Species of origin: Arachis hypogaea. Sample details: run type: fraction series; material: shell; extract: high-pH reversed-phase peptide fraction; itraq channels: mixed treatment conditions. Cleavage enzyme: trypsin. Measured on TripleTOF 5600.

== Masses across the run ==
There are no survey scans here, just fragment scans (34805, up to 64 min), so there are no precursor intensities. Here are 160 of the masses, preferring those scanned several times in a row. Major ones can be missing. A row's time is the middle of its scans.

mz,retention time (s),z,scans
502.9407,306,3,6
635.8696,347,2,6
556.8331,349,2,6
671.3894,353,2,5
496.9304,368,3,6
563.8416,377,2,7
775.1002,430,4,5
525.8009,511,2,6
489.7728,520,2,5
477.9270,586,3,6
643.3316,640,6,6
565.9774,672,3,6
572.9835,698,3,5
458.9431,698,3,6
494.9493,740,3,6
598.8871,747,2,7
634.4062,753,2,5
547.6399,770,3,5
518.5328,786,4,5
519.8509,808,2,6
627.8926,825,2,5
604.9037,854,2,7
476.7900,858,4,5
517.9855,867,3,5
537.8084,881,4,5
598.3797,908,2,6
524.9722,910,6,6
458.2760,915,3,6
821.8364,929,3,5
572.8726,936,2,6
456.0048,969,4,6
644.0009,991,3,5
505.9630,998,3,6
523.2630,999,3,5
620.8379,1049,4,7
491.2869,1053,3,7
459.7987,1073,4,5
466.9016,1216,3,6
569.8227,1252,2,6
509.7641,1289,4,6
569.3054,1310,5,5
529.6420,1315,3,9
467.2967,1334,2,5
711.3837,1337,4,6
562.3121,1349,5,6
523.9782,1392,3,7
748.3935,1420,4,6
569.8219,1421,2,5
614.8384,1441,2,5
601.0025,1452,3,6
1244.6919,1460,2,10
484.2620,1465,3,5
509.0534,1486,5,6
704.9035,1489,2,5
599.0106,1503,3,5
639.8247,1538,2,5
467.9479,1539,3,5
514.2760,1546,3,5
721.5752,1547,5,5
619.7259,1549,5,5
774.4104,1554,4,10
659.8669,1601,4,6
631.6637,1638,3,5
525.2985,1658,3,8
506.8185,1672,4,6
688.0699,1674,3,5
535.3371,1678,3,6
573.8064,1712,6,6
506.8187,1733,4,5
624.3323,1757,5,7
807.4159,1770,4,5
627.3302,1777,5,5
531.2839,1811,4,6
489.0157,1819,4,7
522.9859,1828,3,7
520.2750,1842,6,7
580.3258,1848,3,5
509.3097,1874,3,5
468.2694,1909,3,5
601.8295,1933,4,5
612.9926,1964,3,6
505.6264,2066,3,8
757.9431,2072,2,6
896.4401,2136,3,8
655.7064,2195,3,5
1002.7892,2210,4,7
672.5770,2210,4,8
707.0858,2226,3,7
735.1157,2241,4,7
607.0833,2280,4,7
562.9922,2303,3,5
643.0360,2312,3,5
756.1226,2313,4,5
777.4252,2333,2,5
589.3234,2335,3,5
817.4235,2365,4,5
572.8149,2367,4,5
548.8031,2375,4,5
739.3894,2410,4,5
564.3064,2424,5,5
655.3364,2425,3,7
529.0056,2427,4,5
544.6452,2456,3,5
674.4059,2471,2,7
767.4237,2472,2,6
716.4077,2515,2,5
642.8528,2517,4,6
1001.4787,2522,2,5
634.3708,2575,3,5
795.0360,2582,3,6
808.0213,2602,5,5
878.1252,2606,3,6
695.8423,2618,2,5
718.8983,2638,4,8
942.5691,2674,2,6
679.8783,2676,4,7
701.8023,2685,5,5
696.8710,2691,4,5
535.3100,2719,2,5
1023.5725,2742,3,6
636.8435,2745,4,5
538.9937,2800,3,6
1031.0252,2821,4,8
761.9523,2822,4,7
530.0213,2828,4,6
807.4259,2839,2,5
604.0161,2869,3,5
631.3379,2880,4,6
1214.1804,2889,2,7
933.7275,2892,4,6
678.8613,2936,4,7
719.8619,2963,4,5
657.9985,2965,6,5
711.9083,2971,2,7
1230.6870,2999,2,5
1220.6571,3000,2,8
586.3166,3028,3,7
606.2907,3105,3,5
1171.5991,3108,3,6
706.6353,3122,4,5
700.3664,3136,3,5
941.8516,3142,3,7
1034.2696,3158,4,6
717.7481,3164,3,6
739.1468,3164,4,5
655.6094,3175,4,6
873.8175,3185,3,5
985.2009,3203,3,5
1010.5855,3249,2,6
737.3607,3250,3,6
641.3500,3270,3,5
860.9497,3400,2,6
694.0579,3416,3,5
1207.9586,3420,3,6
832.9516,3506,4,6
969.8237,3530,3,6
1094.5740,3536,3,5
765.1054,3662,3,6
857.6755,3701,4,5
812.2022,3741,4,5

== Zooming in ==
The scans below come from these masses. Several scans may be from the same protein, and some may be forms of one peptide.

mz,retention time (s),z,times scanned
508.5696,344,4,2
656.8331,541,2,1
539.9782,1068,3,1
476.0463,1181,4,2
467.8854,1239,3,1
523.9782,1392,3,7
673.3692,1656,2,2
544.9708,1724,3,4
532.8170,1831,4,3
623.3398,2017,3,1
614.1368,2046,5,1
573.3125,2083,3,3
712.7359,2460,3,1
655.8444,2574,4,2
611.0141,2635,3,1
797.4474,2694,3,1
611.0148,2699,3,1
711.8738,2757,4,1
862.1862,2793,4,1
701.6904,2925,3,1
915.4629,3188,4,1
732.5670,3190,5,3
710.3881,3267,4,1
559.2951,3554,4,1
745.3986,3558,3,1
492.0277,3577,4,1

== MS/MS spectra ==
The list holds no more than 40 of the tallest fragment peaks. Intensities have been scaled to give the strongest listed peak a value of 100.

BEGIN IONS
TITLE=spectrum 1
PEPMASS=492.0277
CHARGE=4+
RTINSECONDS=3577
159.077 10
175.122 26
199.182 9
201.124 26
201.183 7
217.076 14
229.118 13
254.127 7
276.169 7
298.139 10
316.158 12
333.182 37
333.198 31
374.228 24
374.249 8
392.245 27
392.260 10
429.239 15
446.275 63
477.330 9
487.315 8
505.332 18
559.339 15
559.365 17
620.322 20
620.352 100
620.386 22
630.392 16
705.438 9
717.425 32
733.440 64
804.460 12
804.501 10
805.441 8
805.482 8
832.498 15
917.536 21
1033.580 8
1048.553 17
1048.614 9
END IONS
Ions assigned:
* 620.35 = b3
* 733.44 = b4
* 446.28 = y4
* 333.18 = y3
* 717.43 = y7
* 392.25 = b1
* 175.12 = y1
* 201.12 = internal-VT
* 917.54 = y9
* 505.33 = b2
* 559.37 = y5
* 630.39 = y6
* 832.50 = b5
* 429.24 = y4-NH3
* 229.12 = internal-LD
* 316.16 = y3-NH3
* 804.46 = y8
* 159.08 = internal-SA
* 477.33 = a2
* 487.32 = b2-H2O
* 276.17 = y2
Top hit: (itraq8)-SLDLVTDLSSALLGTR (99%)

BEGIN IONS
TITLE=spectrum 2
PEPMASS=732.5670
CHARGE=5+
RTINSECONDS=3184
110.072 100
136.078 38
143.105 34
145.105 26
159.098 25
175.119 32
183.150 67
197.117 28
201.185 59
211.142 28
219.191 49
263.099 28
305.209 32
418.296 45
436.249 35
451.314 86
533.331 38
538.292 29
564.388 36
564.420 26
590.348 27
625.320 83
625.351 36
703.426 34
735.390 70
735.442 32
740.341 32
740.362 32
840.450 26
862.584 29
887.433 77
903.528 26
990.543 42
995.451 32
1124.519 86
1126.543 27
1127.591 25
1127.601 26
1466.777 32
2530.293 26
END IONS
Ions assigned:
* 110.07 = imm(H)
* 625.32 = y5
* 887.43 = y7
* 418.30 = b1
* 990.54 = b7
* 136.08 = imm(Y)
* 533.33 = b2
* 703.43 = b4
* 175.12 = y1
* 740.36 = y6
* 1466.78 = b11
* 538.29 = y4
* 590.35 = b3
* 2530.29 = b21
* 1127.60 = b8
Top hit: (itraq8)-LDGLAESHPIEVEVNHAGEIDEIFDSISYR (90%)

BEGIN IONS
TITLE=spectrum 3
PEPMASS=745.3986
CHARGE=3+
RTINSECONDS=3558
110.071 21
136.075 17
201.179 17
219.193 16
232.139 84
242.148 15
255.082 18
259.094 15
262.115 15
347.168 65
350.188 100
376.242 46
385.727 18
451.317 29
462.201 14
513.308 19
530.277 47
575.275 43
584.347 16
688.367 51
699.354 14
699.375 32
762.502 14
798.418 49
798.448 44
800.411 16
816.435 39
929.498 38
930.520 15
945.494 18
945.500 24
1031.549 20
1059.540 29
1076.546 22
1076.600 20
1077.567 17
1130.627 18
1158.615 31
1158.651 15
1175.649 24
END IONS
Ions assigned:
* 350.19 = b4^2
* 232.14 = y2
* 347.17 = y3
* 688.37 = y6
* 798.42 = y7-H2O
* 530.28 = b7^2
* 798.45 = b5
* 575.28 = y5
* 816.44 = y7
* 929.50 = y8
* 699.38 = b4
* 1158.62 = b8
* 1059.54 = b7
* 945.50 = b6
* 1175.65 = y10
* 110.07 = imm(H)
* 1031.55 = a7
* 513.31 = b2
* 1130.63 = a8
* 584.35 = b3
* 242.15 = internal-LQ
* 462.20 = y4
Top hit: (itraq8)-AHADVFNVFLQILDDGR (99%)

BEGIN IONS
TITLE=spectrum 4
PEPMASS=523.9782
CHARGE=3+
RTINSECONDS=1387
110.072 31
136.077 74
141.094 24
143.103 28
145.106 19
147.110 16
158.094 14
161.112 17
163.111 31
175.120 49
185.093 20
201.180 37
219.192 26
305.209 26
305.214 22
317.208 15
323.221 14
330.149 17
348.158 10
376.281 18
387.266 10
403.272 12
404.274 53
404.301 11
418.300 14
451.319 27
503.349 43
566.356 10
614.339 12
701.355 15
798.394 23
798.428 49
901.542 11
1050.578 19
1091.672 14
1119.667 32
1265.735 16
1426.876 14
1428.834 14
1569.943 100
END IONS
Ions assigned:
* 1569.94 = p
* 136.08 = imm(Y)
* 404.27 = b1
* 175.12 = y1
* 798.43 = y6
* 503.35 = b2
* 1119.67 = b7
* 305.21 = cleaved tag
* 1050.58 = y8-NH3
* 376.28 = a1
* 701.36 = y5
* 158.09 = y1-NH3
* 614.34 = y4
Top hit: (itraq8)-VVLRPSYLYR (99%)

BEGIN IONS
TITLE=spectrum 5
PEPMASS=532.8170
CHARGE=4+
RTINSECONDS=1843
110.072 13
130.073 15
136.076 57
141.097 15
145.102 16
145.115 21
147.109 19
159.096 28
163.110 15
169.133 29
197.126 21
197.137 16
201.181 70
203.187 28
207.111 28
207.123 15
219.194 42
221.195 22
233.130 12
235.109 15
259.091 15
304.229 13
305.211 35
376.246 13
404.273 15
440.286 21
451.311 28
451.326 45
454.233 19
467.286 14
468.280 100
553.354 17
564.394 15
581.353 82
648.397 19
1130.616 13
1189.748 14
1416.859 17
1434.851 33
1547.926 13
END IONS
Ions assigned:
* 468.28 = b1
* 581.35 = b2
* 136.08 = imm(Y)
* 1434.85 = y11
* 451.31 = y1
* 440.29 = a1
* 1189.75 = y8
* 1547.93 = y12
Top hit: (itraq8)-YLLGTSMARPVIAK(itraq8) (90%)

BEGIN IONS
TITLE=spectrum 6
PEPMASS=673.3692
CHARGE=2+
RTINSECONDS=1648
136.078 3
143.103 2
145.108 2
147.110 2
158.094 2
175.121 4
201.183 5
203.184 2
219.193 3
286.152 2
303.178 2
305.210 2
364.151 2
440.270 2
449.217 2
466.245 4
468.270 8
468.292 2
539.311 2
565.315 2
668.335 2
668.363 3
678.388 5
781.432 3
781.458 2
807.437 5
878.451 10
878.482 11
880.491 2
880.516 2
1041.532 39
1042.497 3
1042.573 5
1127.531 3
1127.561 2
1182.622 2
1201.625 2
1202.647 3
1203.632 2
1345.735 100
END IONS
Ions assigned:
* 878.48 = y8
* 468.27 = b1
* 678.39 = y6
* 807.44 = y7
* 175.12 = y1
* 466.25 = y4
* 668.36 = b3
* 781.43 = b4
* 136.08 = imm(Y)
* 449.22 = y4-NH3
* 565.32 = y5
* 539.31 = b2
* 158.09 = y1-NH3
* 303.18 = y3
* 286.15 = y3-NH3
* 880.52 = b5
Top hit: (itraq8)-YAELVYAGR (99%)

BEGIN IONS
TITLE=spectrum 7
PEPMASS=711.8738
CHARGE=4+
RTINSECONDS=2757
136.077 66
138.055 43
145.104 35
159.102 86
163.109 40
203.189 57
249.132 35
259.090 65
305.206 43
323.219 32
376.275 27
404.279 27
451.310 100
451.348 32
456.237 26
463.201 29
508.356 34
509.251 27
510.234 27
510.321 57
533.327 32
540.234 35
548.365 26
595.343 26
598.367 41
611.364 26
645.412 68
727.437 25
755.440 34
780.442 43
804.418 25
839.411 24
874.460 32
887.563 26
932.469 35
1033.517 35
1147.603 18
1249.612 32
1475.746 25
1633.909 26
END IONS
Ions assigned: no ion series assigned
Top hit: none found

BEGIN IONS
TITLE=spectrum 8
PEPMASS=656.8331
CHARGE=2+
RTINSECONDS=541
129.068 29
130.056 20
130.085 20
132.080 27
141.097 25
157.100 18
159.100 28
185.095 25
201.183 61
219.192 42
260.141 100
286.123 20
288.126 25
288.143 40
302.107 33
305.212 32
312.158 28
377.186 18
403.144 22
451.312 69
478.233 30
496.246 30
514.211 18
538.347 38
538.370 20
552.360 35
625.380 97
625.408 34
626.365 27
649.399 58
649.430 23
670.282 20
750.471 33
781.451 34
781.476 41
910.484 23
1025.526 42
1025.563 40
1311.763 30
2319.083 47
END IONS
Ions assigned:
* 260.14 = a2
* 625.38 = y3
* 451.31 = y1
* 1025.53 = y7
* 781.48 = y5
* 538.35 = y2
* 305.21 = cleaved tag
* 670.28 = b6-H2O
Top hit: TWDEGVSSK(itraq8) (99%)

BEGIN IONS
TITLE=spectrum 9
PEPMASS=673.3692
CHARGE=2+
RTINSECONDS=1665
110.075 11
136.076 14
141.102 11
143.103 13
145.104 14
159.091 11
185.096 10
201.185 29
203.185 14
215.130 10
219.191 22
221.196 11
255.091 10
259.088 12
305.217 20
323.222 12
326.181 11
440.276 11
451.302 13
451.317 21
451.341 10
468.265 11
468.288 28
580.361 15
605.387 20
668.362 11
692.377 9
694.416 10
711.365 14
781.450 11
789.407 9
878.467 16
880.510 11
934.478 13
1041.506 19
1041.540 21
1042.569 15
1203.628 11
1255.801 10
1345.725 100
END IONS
Same precursor as scan 6 and at about the same time. Recurring here: scan 6's b3, b4, b5 and y8.
Ions assigned:
* 878.47 = y8
* 136.08 = imm(Y)
* 880.51 = b5
* 440.28 = a1
* 781.45 = b4
* 668.36 = b3
Top hit: (itraq8)-YAELVYAGR (90%)

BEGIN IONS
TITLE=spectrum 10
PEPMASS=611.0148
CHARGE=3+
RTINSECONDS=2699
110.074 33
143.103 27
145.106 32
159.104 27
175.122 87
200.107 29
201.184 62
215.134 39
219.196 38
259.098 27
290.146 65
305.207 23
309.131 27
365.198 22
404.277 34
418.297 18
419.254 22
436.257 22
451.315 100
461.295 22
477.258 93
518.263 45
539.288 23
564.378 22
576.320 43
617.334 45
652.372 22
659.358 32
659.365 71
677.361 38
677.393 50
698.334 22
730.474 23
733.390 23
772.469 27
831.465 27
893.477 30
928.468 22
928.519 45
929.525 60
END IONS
Ions assigned:
* 477.26 = b2
* 175.12 = y1
* 659.37 = b4-H2O
* 290.15 = y2
* 677.39 = b4
* 928.52 = y8
* 617.33 = y5
* 518.26 = y4
* 576.32 = b3
* 772.47 = b5-H2O
* 831.47 = y7
* 419.25 = y11^3
Top hit: (itraq8)-GDVTILPTLVIN(deam)DR (98%)

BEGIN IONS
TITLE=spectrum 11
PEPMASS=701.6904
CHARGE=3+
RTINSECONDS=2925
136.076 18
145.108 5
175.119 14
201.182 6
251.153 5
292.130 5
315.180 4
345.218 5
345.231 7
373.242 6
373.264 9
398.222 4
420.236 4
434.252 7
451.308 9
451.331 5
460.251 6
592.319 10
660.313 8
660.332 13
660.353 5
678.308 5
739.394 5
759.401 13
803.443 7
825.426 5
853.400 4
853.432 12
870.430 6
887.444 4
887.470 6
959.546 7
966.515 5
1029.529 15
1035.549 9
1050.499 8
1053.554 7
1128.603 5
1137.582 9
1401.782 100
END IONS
Ions assigned:
* 136.08 = imm(Y)
* 175.12 = y1
* 660.33 = y6
* 759.40 = y7
* 853.43 = b5
* 592.32 = b3
* 1035.55 = b7-H2O
* 434.25 = b1
* 1053.55 = b7
* 887.47 = y8
* 870.43 = y8-NH3
* 460.25 = y4
* 966.52 = b6
* 345.22 = y3
* 739.39 = b4
Top hit: (itraq8)-ESAFNLSYQVAEDLGR (99%)

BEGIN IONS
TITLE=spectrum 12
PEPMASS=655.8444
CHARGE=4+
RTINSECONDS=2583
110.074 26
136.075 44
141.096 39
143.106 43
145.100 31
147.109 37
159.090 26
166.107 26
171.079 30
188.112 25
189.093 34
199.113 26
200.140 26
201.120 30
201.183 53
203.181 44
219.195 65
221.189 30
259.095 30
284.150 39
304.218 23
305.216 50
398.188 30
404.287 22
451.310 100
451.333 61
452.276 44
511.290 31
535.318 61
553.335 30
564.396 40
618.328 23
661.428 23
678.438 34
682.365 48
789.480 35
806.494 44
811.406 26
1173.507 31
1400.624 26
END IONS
Ions assigned:
* 451.31 = y1
* 535.32 = b2-H2O
* 682.37 = b3
* 806.49 = y5
* 452.28 = b1
* 564.40 = y2
* 789.48 = y5-NH3
* 678.44 = y3
* 1173.51 = b7
* 811.41 = b4
* 1400.62 = b9
Top hit: (itraq8)-FTEEC(cam)SDQVITSLGANLK(itraq8) (99%)

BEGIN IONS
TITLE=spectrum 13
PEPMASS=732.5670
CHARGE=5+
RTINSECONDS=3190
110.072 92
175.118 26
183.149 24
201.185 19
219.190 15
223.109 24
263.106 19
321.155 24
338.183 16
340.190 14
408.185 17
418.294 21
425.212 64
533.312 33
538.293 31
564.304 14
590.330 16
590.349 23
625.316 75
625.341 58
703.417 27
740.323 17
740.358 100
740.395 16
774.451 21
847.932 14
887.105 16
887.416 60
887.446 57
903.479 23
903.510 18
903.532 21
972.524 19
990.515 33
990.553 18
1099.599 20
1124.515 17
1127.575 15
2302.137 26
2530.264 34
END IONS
The same precursor as scan 2 and at about the same time. Shared peaks include that scan's b3, b4, b7, b21, y1, y4, y6 and y7.
Ions assigned:
* 740.36 = y6
* 110.07 = imm(H)
* 425.21 = y3
* 887.42 = y7
* 625.34 = y5
* 2530.26 = b21
* 538.29 = y4
* 703.42 = b4
* 2302.14 = b19
* 175.12 = y1
* 321.16 = y2-NH3
* 590.35 = b3
* 774.45 = b5
* 418.29 = b1
* 972.52 = b7-H2O
* 990.55 = b7
* 903.51 = b6
* 408.19 = y3-NH3
* 887.11 = b22^3
* 338.18 = y2
* 564.30 = b8^2
Top hit: (itraq8)-LDGLAESHPIEVEVNHAGEIDEIFDSISYR (99%)

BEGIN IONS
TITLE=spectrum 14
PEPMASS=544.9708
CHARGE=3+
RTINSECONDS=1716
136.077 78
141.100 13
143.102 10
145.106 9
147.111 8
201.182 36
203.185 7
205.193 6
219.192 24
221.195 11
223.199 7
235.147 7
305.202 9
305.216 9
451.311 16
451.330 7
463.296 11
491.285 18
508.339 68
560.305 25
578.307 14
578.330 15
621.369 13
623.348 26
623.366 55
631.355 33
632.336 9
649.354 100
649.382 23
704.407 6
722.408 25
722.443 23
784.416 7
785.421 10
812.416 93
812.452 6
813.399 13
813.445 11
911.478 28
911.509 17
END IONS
Ions assigned:
* 649.35 = b3
* 812.42 = b4
* 136.08 = imm(Y)
* 508.34 = y2
* 623.37 = y3
* 631.36 = b3-H2O
* 911.48 = b5
* 560.31 = b2-H2O
* 722.44 = y4
* 491.29 = b1
* 451.31 = y1
* 578.33 = b2
* 621.37 = a3
* 463.30 = a1
* 784.42 = a4
* 704.41 = y4-H2O
Top hit: (itraq8)-WSAYVVDGK(itraq8) (99%)

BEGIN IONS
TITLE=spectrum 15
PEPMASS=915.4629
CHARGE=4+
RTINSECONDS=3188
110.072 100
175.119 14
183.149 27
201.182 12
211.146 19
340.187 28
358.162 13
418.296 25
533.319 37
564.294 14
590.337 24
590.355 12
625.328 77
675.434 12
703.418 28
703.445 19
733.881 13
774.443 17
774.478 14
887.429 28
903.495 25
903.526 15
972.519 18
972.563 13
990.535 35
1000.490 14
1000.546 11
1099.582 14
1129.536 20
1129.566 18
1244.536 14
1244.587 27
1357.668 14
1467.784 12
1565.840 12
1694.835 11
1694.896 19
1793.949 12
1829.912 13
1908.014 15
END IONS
The same neutral mass as scan 2, at another charge and at about the same time. Recurring here: scan 2's b1, b2, b3, b4, b7, y1, y5 and y7.
Ions assigned:
* 110.07 = imm(H)
* 625.33 = y5
* 533.32 = b2
* 990.54 = b7
* 340.19 = internal-PIE
* 703.42 = b4
* 887.43 = y7
* 1244.59 = y10
* 903.50 = b6
* 418.30 = b1
* 590.34 = b3
* 1694.90 = b13
* 1129.57 = y9
* 972.52 = b7-H2O
* 1908.01 = b15
* 774.48 = b5
* 175.12 = y1
* 1357.67 = y11
* 564.29 = b8^2
* 358.16 = internal-EVE
* 733.88 = b11^2
* 1829.91 = p^2
* 1565.84 = b12
* 1793.95 = b14
* 675.43 = a4
Top hit: (itraq8)-LDGLAESHPIEVEVNHAGEIDEIFDSISYR (99%)

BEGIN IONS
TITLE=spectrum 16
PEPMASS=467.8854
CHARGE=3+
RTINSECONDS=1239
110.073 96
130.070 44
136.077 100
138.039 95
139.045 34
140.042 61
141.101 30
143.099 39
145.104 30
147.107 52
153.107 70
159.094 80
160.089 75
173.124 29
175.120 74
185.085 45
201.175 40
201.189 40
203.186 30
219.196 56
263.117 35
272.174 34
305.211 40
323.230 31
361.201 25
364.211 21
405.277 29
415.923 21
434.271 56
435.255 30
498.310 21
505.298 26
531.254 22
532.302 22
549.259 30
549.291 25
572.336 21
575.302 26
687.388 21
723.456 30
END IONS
Ions assigned:
* 136.08 = imm(Y)
* 159.09 = imm(W)
* 175.12 = y1
* 305.21 = cleaved tag
* 575.30 = y4
* 361.20 = y2
* 549.29 = b2
Top hit: (itraq8)-EDYDDVWR (95%)

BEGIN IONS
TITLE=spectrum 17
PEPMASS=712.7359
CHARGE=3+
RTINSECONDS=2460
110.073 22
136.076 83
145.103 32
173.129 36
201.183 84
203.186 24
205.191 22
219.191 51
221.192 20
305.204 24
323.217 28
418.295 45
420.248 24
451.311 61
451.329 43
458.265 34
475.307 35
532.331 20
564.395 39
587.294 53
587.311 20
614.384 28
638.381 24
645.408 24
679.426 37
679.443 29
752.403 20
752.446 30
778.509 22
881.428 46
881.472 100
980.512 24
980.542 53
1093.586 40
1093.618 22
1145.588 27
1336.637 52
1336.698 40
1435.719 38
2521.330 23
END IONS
Ions assigned:
* 881.47 = b5
* 136.08 = imm(Y)
* 451.31 = y1
* 980.54 = b6
* 418.30 = b1
* 564.40 = y2
* 679.43 = y3
* 638.38 = b3
* 778.51 = y4
* 1093.62 = b7
Top hit: (itraq8)-IGYNEVIYTVDLK(itraq8) with an M+1 precursor (99%)

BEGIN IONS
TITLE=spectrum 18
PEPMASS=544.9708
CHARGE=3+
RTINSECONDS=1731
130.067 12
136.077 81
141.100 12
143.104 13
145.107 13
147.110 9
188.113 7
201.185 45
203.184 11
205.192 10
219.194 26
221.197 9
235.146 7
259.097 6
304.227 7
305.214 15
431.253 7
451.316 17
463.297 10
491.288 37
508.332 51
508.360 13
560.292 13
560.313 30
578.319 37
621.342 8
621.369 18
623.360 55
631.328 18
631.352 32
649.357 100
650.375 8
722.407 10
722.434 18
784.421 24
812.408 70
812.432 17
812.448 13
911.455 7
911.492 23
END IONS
The same precursor as scan 14 and at about the same time. Recurring here: scan 14's b2, b3, b4, b5, y1, y2, y3 and y4.
Ions assigned:
* 649.36 = b3
* 136.08 = imm(Y)
* 623.36 = y3
* 508.33 = y2
* 578.32 = b2
* 491.29 = b1
* 631.35 = b3-H2O
* 560.31 = b2-H2O
* 784.42 = a4
* 911.49 = b5
* 722.43 = y4
* 621.37 = a3
* 812.43 = b4
* 451.32 = y1
* 305.21 = cleaved tag
* 463.30 = a1
Top hit: (itraq8)-WSAYVVDGK(itraq8) (99%)

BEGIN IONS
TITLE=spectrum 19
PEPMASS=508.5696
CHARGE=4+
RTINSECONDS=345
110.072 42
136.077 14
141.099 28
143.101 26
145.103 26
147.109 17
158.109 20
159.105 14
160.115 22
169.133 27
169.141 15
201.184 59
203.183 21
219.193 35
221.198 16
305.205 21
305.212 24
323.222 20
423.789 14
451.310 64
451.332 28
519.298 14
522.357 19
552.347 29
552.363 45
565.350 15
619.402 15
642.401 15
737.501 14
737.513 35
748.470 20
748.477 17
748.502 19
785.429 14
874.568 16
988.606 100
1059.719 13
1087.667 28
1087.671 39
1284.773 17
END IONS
Ions assigned:
* 988.61 = b3
* 451.31 = y1
* 552.36 = y2
* 110.07 = imm(H)
* 1087.67 = b4
* 737.51 = b1
* 305.21 = cleaved tag
* 748.48 = y4
* 874.57 = b2
* 642.40 = b6^2
Top hit: (itraq8)-K(itraq8)HNVPVPVTK(itraq8) (99%)

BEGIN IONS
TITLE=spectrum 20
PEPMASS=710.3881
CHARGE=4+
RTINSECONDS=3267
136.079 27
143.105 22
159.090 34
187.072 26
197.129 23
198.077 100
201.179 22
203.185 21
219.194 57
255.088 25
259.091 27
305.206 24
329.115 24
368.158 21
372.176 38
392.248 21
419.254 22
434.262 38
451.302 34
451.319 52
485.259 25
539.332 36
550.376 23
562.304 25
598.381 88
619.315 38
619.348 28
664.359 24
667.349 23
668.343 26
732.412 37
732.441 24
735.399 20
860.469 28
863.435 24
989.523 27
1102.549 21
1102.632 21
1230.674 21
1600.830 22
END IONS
Ions assigned:
* 598.38 = y2
* 451.32 = y1
* 434.26 = b1
* 732.41 = b4
* 860.47 = b5
* 989.52 = b6
* 562.30 = b2
* 1230.67 = b8
Top hit: (itraq8)-EQGIQEIQQQIGEVNEIFK(itraq8) (90%)

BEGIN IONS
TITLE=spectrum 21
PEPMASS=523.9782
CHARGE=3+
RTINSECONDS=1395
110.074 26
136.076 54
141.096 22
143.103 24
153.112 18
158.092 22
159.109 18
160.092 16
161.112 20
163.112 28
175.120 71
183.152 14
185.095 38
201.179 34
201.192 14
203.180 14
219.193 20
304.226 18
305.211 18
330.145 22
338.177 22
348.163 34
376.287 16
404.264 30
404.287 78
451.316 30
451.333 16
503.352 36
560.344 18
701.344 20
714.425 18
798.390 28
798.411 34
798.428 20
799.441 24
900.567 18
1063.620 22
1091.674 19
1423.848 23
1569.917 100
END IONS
Same precursor as scan 4 and at about the same time. The peaks in common include scan 4's b2, y1 and y6.
Ions assigned:
* 404.29 = b1
* 175.12 = y1
* 136.08 = imm(Y)
* 503.35 = b2
* 798.41 = y6
* 158.09 = y1-NH3
* 338.18 = y2
* 305.21 = cleaved tag
* 560.34 = b7^2
* 376.29 = a1
Top hit: (itraq8)-VVLRPSYLYR (99%)

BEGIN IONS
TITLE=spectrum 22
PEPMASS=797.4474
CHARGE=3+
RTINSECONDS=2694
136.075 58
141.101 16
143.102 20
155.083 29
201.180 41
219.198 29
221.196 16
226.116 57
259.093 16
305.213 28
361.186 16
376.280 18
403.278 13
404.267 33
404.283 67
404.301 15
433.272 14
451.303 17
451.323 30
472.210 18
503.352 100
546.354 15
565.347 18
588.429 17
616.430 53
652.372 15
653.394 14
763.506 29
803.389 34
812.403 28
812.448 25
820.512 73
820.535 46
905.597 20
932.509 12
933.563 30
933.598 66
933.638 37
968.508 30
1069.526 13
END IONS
Ions assigned:
* 503.35 = b2
* 404.28 = b1
* 933.60 = b6
* 136.08 = imm(Y)
* 616.43 = b3
* 820.54 = b5
* 968.51 = y6
* 451.32 = y1
* 155.08 = internal-PG
* 763.51 = b4
* 305.21 = cleaved tag
* 376.28 = a1
* 588.43 = a3
Top hit: (itraq8)-VVIFGLPGAYTGVC(cam)SNK(itraq8) (99%)

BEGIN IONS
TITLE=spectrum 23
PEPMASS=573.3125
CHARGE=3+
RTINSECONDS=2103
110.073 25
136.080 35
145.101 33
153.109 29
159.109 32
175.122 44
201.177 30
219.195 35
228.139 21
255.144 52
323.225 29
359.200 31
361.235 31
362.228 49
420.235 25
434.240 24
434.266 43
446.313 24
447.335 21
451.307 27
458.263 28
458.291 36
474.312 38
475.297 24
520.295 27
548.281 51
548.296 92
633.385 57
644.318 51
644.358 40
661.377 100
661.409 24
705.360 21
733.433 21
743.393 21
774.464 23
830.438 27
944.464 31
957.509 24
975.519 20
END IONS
Ions assigned:
* 661.38 = b3
* 548.30 = b2
* 633.39 = a3
* 255.14 = y2-NH3
* 175.12 = y1
* 644.36 = b3-NH3
* 359.20 = y3
* 944.46 = y9
* 458.26 = y4
* 830.44 = y8
* 520.30 = a2
* 957.51 = b6-H2O
* 774.46 = b4
* 743.39 = y7
* 975.52 = b6
Top hit: (itraq8)-ENLLNSVADVSPR (99%)

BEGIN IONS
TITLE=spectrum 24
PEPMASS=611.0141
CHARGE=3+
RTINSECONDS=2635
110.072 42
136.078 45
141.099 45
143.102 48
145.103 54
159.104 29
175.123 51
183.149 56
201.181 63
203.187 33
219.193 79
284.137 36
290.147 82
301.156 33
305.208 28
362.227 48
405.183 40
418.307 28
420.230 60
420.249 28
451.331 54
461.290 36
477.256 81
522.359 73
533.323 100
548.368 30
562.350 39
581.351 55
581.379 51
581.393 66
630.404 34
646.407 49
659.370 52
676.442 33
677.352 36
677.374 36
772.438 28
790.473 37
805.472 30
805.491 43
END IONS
Ions assigned:
* 290.15 = y2
* 477.26 = b2
* 659.37 = b4-H2O
* 790.47 = b5
* 677.37 = b4
* 772.44 = b5-H2O
Top hit: (itraq8)-GDVTILPTLVIN(deam)DR (60%)

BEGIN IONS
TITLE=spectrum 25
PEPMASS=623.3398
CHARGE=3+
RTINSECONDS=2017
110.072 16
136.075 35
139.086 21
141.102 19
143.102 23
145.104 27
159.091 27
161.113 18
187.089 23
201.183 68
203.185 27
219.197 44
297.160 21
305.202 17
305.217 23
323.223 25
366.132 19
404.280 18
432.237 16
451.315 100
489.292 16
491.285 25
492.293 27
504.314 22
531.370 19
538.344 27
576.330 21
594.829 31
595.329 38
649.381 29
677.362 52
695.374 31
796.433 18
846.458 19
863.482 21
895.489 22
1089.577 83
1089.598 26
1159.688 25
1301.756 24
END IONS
Ions assigned:
* 451.32 = y1
* 677.36 = b2
* 695.37 = y3
* 649.38 = a2
* 159.09 = imm(W)
* 491.29 = b1
* 895.49 = y5
* 796.43 = y4
Top hit: (itraq8)-WWPAQVTDEK(itraq8) (85%)

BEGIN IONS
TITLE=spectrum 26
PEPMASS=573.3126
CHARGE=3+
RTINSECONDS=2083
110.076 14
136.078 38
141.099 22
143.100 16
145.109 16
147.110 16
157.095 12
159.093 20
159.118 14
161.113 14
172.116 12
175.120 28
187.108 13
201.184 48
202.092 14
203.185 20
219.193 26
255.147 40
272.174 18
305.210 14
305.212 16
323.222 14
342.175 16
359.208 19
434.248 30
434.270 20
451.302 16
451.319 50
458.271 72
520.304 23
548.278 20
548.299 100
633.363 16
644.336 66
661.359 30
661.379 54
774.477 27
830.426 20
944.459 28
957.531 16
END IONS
Same precursor as scan 23 and at about the same time. Recurring here: scan 23's b2, b3, b4, y1, y3, y4 and y8.
Ions assigned:
* 548.30 = b2
* 458.27 = y4
* 644.34 = y6
* 661.38 = b3
* 255.15 = y2-NH3
* 434.25 = b1
* 175.12 = y1
* 774.48 = b4
* 520.30 = a2
* 830.43 = y8
* 359.21 = y3
* 272.17 = y2
* 342.18 = y3-NH3
* 957.53 = b6-H2O
* 305.21 = cleaved tag
* 187.11 = internal-SV
Top hit: (itraq8)-ENLLNSVADVSPR (99%)

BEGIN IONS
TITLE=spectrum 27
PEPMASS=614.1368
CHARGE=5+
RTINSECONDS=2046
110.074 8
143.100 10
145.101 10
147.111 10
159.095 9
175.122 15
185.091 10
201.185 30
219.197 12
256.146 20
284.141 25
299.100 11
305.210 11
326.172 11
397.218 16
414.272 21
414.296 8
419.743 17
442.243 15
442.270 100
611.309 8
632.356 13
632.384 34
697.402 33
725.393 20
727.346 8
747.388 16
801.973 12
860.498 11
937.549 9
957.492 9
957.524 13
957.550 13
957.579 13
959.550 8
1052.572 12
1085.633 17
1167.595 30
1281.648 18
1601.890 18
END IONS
Ions assigned:
* 442.27 = b1
* 632.38 = y6
* 697.40 = a3
* 1167.60 = b7
* 414.27 = a1
* 725.39 = b3
* 1281.65 = b8
* 1601.89 = y12
* 419.74 = b4^2
* 747.39 = y7
* 397.22 = internal-PWI
* 175.12 = y1
* 957.52 = y9
* 1052.57 = b6
* 860.50 = y8
* 305.21 = cleaved tag
* 159.10 = imm(W)
* 937.55 = b5
* 611.31 = internal-PWIVD
* 110.07 = imm(H)
Top hit: (itraq8)-HPWIVDDNIAPDK(itraq8)PLDSAVLSR (99%)

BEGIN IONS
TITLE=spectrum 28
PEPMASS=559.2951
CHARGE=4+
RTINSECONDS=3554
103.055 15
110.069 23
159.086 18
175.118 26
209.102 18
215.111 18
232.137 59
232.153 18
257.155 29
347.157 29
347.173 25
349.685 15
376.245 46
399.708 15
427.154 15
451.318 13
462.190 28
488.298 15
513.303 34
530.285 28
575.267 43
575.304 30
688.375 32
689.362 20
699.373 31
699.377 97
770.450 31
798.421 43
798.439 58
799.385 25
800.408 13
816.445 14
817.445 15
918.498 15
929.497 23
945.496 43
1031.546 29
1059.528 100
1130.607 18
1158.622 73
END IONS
The same neutral mass as scan 3, at another charge and at about the same time. Recurring here: that scan's b7^2, b8, y2, y3, y4, y5, y6 and y8.
Ions assigned:
* 1059.53 = y9-NH3
* 1158.62 = b8
* 232.14 = y2
* 798.44 = b5
* 376.25 = b1
* 575.27 = y5
* 945.50 = b6
* 798.42 = y7-H2O
* 513.30 = b2
* 688.38 = y6
* 699.37 = b4
* 257.16 = b2^2
* 530.29 = b7^2
* 462.19 = y4
* 175.12 = y1
* 347.17 = y3
* 799.39 = y7-NH3
* 929.50 = y8
* 110.07 = imm(H)
* 215.11 = y2-NH3
* 209.10 = internal-HA
* 399.71 = y7-H2O^2
Top hit: (itraq8)-AHADVFNVFLQILDDGR (99%)

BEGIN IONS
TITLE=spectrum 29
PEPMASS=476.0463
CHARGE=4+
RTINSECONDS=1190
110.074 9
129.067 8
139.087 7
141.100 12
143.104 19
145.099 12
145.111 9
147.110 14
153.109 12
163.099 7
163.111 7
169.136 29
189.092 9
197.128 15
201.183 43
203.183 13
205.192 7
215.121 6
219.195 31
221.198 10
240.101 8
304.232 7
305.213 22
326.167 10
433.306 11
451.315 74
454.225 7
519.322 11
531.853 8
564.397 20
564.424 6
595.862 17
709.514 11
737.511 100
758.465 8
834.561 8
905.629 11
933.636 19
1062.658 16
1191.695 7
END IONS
Ions assigned:
* 737.51 = b1
* 451.32 = y1
* 305.21 = cleaved tag
* 564.40 = y2
* 933.64 = b3
* 595.86 = b5^2
* 1062.66 = b4
* 197.13 = internal-PV
* 709.51 = a1
* 905.63 = a3
* 433.31 = y1-H2O
* 326.17 = internal-PVE
* 834.56 = b2
* 454.23 = internal-PVEQ
Top hit: (itraq8)-K(itraq8)PVEQFLK(itraq8) (95%)

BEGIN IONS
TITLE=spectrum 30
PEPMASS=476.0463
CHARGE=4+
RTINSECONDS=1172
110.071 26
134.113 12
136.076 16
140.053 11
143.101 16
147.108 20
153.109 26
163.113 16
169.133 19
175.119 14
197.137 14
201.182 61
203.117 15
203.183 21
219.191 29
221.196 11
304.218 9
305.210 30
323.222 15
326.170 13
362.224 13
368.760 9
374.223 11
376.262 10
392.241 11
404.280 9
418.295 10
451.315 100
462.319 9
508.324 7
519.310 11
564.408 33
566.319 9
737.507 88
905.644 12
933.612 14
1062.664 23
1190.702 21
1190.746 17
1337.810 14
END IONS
Same precursor as scan 29 and at about the same time. Recurring here: that scan's b1, b4, y1 and y2.
Ions assigned:
* 451.32 = y1
* 737.51 = b1
* 564.41 = y2
* 1062.66 = b4
* 1190.75 = b5
* 1337.81 = b6
* 326.17 = internal-PVE
* 905.64 = a3
Top hit: (itraq8)-K(itraq8)PVEQFLK(itraq8) (65%)

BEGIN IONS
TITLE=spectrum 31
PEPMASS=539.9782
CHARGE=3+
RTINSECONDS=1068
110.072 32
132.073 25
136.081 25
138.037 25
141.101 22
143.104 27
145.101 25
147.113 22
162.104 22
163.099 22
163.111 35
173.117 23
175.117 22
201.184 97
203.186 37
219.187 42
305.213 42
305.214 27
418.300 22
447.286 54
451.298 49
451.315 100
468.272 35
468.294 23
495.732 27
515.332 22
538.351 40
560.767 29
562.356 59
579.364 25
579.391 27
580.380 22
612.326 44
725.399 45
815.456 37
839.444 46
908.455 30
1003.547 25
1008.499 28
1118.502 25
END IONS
Ions assigned:
* 451.32 = y1
* 562.36 = y2-NH3
* 839.44 = b5
* 725.40 = b4
* 612.33 = b3
* 305.21 = cleaved tag
* 468.27 = b1
* 908.46 = b6-H2O
* 579.36 = y2
Top hit: (itraq8)-YGSLNSLQK(itraq8) (80%)

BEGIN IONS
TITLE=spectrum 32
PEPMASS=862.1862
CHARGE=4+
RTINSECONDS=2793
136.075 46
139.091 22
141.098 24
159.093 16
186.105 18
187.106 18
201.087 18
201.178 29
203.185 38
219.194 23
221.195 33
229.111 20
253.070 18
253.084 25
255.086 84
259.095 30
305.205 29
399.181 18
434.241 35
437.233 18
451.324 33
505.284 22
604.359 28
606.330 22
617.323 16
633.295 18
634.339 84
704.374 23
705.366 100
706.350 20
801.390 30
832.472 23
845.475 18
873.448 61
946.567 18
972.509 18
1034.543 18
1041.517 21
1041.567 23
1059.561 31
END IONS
Ions assigned: no ion series assigned
Top hit: none found

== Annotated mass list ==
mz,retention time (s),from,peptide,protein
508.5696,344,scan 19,(itraq8)-K(itraq8)HNVPVPVTK(itraq8),argininosuccinate synthase (A0A444ZK96)
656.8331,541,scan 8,TWDEGVSSK(itraq8),Glutaredoxin-dependent peroxiredoxin (A0A444ZCL3)
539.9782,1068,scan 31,(itraq8)-YGSLNSLQK(itraq8) (uncertain),"Clp R domain-containing protein (A0A444X8J1), if the peptide is right"
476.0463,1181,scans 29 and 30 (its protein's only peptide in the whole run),(itraq8)-K(itraq8)PVEQFLK(itraq8),Complex III subunit II (A0A444Y8T0) (rests on one peptide)
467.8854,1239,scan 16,(itraq8)-EDYDDVWR,non-specific serine/threonine protein kinase (A0A445DT14)
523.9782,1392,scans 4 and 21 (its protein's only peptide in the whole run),(itraq8)-VVLRPSYLYR,TF-B3 domain-containing protein (A0A445E3T7) (rests on one peptide)
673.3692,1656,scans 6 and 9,(itraq8)-YAELVYAGR,argininosuccinate synthase (A0A444ZK96)
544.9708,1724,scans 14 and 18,(itraq8)-WSAYVVDGK(itraq8),Glutaredoxin-dependent peroxiredoxin (A0A444ZCL3)
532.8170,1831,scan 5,(itraq8)-YLLGTSMARPVIAK(itraq8),argininosuccinate synthase (A0A444ZK96)
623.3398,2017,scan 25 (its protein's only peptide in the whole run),(itraq8)-WWPAQVTDEK(itraq8),PWWP domain-containing protein (A0A445C9B2) (rests on one peptide)
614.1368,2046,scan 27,(itraq8)-HPWIVDDNIAPDK(itraq8)PLDSAVLSR,non-specific serine/threonine protein kinase (A0A445DT14)
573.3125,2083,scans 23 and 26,(itraq8)-ENLLNSVADVSPR,Acyl-coenzyme A oxidase (A0A445DZS7)
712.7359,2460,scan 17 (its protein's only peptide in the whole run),(itraq8)-IGYNEVIYTVDLK(itraq8) with an M+1 precursor,SCP2 domain-containing protein (A0A444YWH7) (rests on one peptide)
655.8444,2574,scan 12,(itraq8)-FTEEC(cam)SDQVITSLGANLK(itraq8),EGF-like calcium-binding domain-containing protein (A0A444ZKV4)
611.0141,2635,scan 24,(itraq8)-GDVTILPTLVIN(deam)DR (uncertain),"EGF-like calcium-binding domain-containing protein (A0A444ZKV4), if the peptide is right"
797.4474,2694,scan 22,(itraq8)-VVIFGLPGAYTGVC(cam)SNK(itraq8),Glutaredoxin-dependent peroxiredoxin (A0A444ZCL3)
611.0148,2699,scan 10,(itraq8)-GDVTILPTLVIN(deam)DR,EGF-like calcium-binding domain-containing protein (A0A444ZKV4)
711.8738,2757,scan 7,no label,-
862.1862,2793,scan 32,no label,-
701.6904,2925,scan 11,(itraq8)-ESAFNLSYQVAEDLGR,Acyl-coenzyme A oxidase (A0A445DZS7)
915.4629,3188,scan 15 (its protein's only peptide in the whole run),(itraq8)-LDGLAESHPIEVEVNHAGEIDEIFDSISYR,Aminopeptidase (A0A445C8Y0) (rests on one peptide)
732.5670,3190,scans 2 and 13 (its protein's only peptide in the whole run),(itraq8)-LDGLAESHPIEVEVNHAGEIDEIFDSISYR,Aminopeptidase (A0A445C8Y0) (rests on one peptide)
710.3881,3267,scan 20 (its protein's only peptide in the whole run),(itraq8)-EQGIQEIQQQIGEVNEIFK(itraq8),t-SNARE coiled-coil homology domain-containing protein (A0A445ETQ0) (rests on one peptide)
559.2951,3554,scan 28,(itraq8)-AHADVFNVFLQILDDGR,a variant or close relative of Clp R domain-containing protein (A0A444X8J1)
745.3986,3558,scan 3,(itraq8)-AHADVFNVFLQILDDGR,a variant or close relative of Clp R domain-containing protein (A0A444X8J1)
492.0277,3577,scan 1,(itraq8)-SLDLVTDLSSALLGTR,Glutaredoxin-dependent peroxiredoxin (A0A444ZCL3)

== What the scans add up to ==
- Scans 1, 8, 14, 18 and 22: 4 peptides of Glutaredoxin-dependent peroxiredoxin (Ahy_B04g069410, A0A444ZCL3). These scans cover residues 55-63, 106-122, 179-194 and 198-206 of its 231 residues.
- Scans 5, 6, 9 and 19: 3 peptides of argininosuccinate synthase (Ahy_B04g071220, A0A444ZK96). These scans cover residues 169-182, 248-257 and 394-402 of its 486 residues.
- Scans 10 and 12: 2 peptides of EGF-like calcium-binding domain-containing protein (Ahy_B04g071505, A0A444ZKV4). These scans cover residues 322-339 and 371-384 of its 628 residues. Scan 24 may belong here too.
- Scans 11, 23 and 26: 2 peptides of Acyl-coenzyme A oxidase (Ahy_A03g015158, A0A445DZS7). These scans cover residues 302-314 and 559-574 of its 680 residues.
- Scans 16 and 27: 2 peptides of non-specific serine/threonine protein kinase (Ahy_A03g012312, A0A445DT14). These scans cover residues 68-75 and 283-304 of its 501 residues.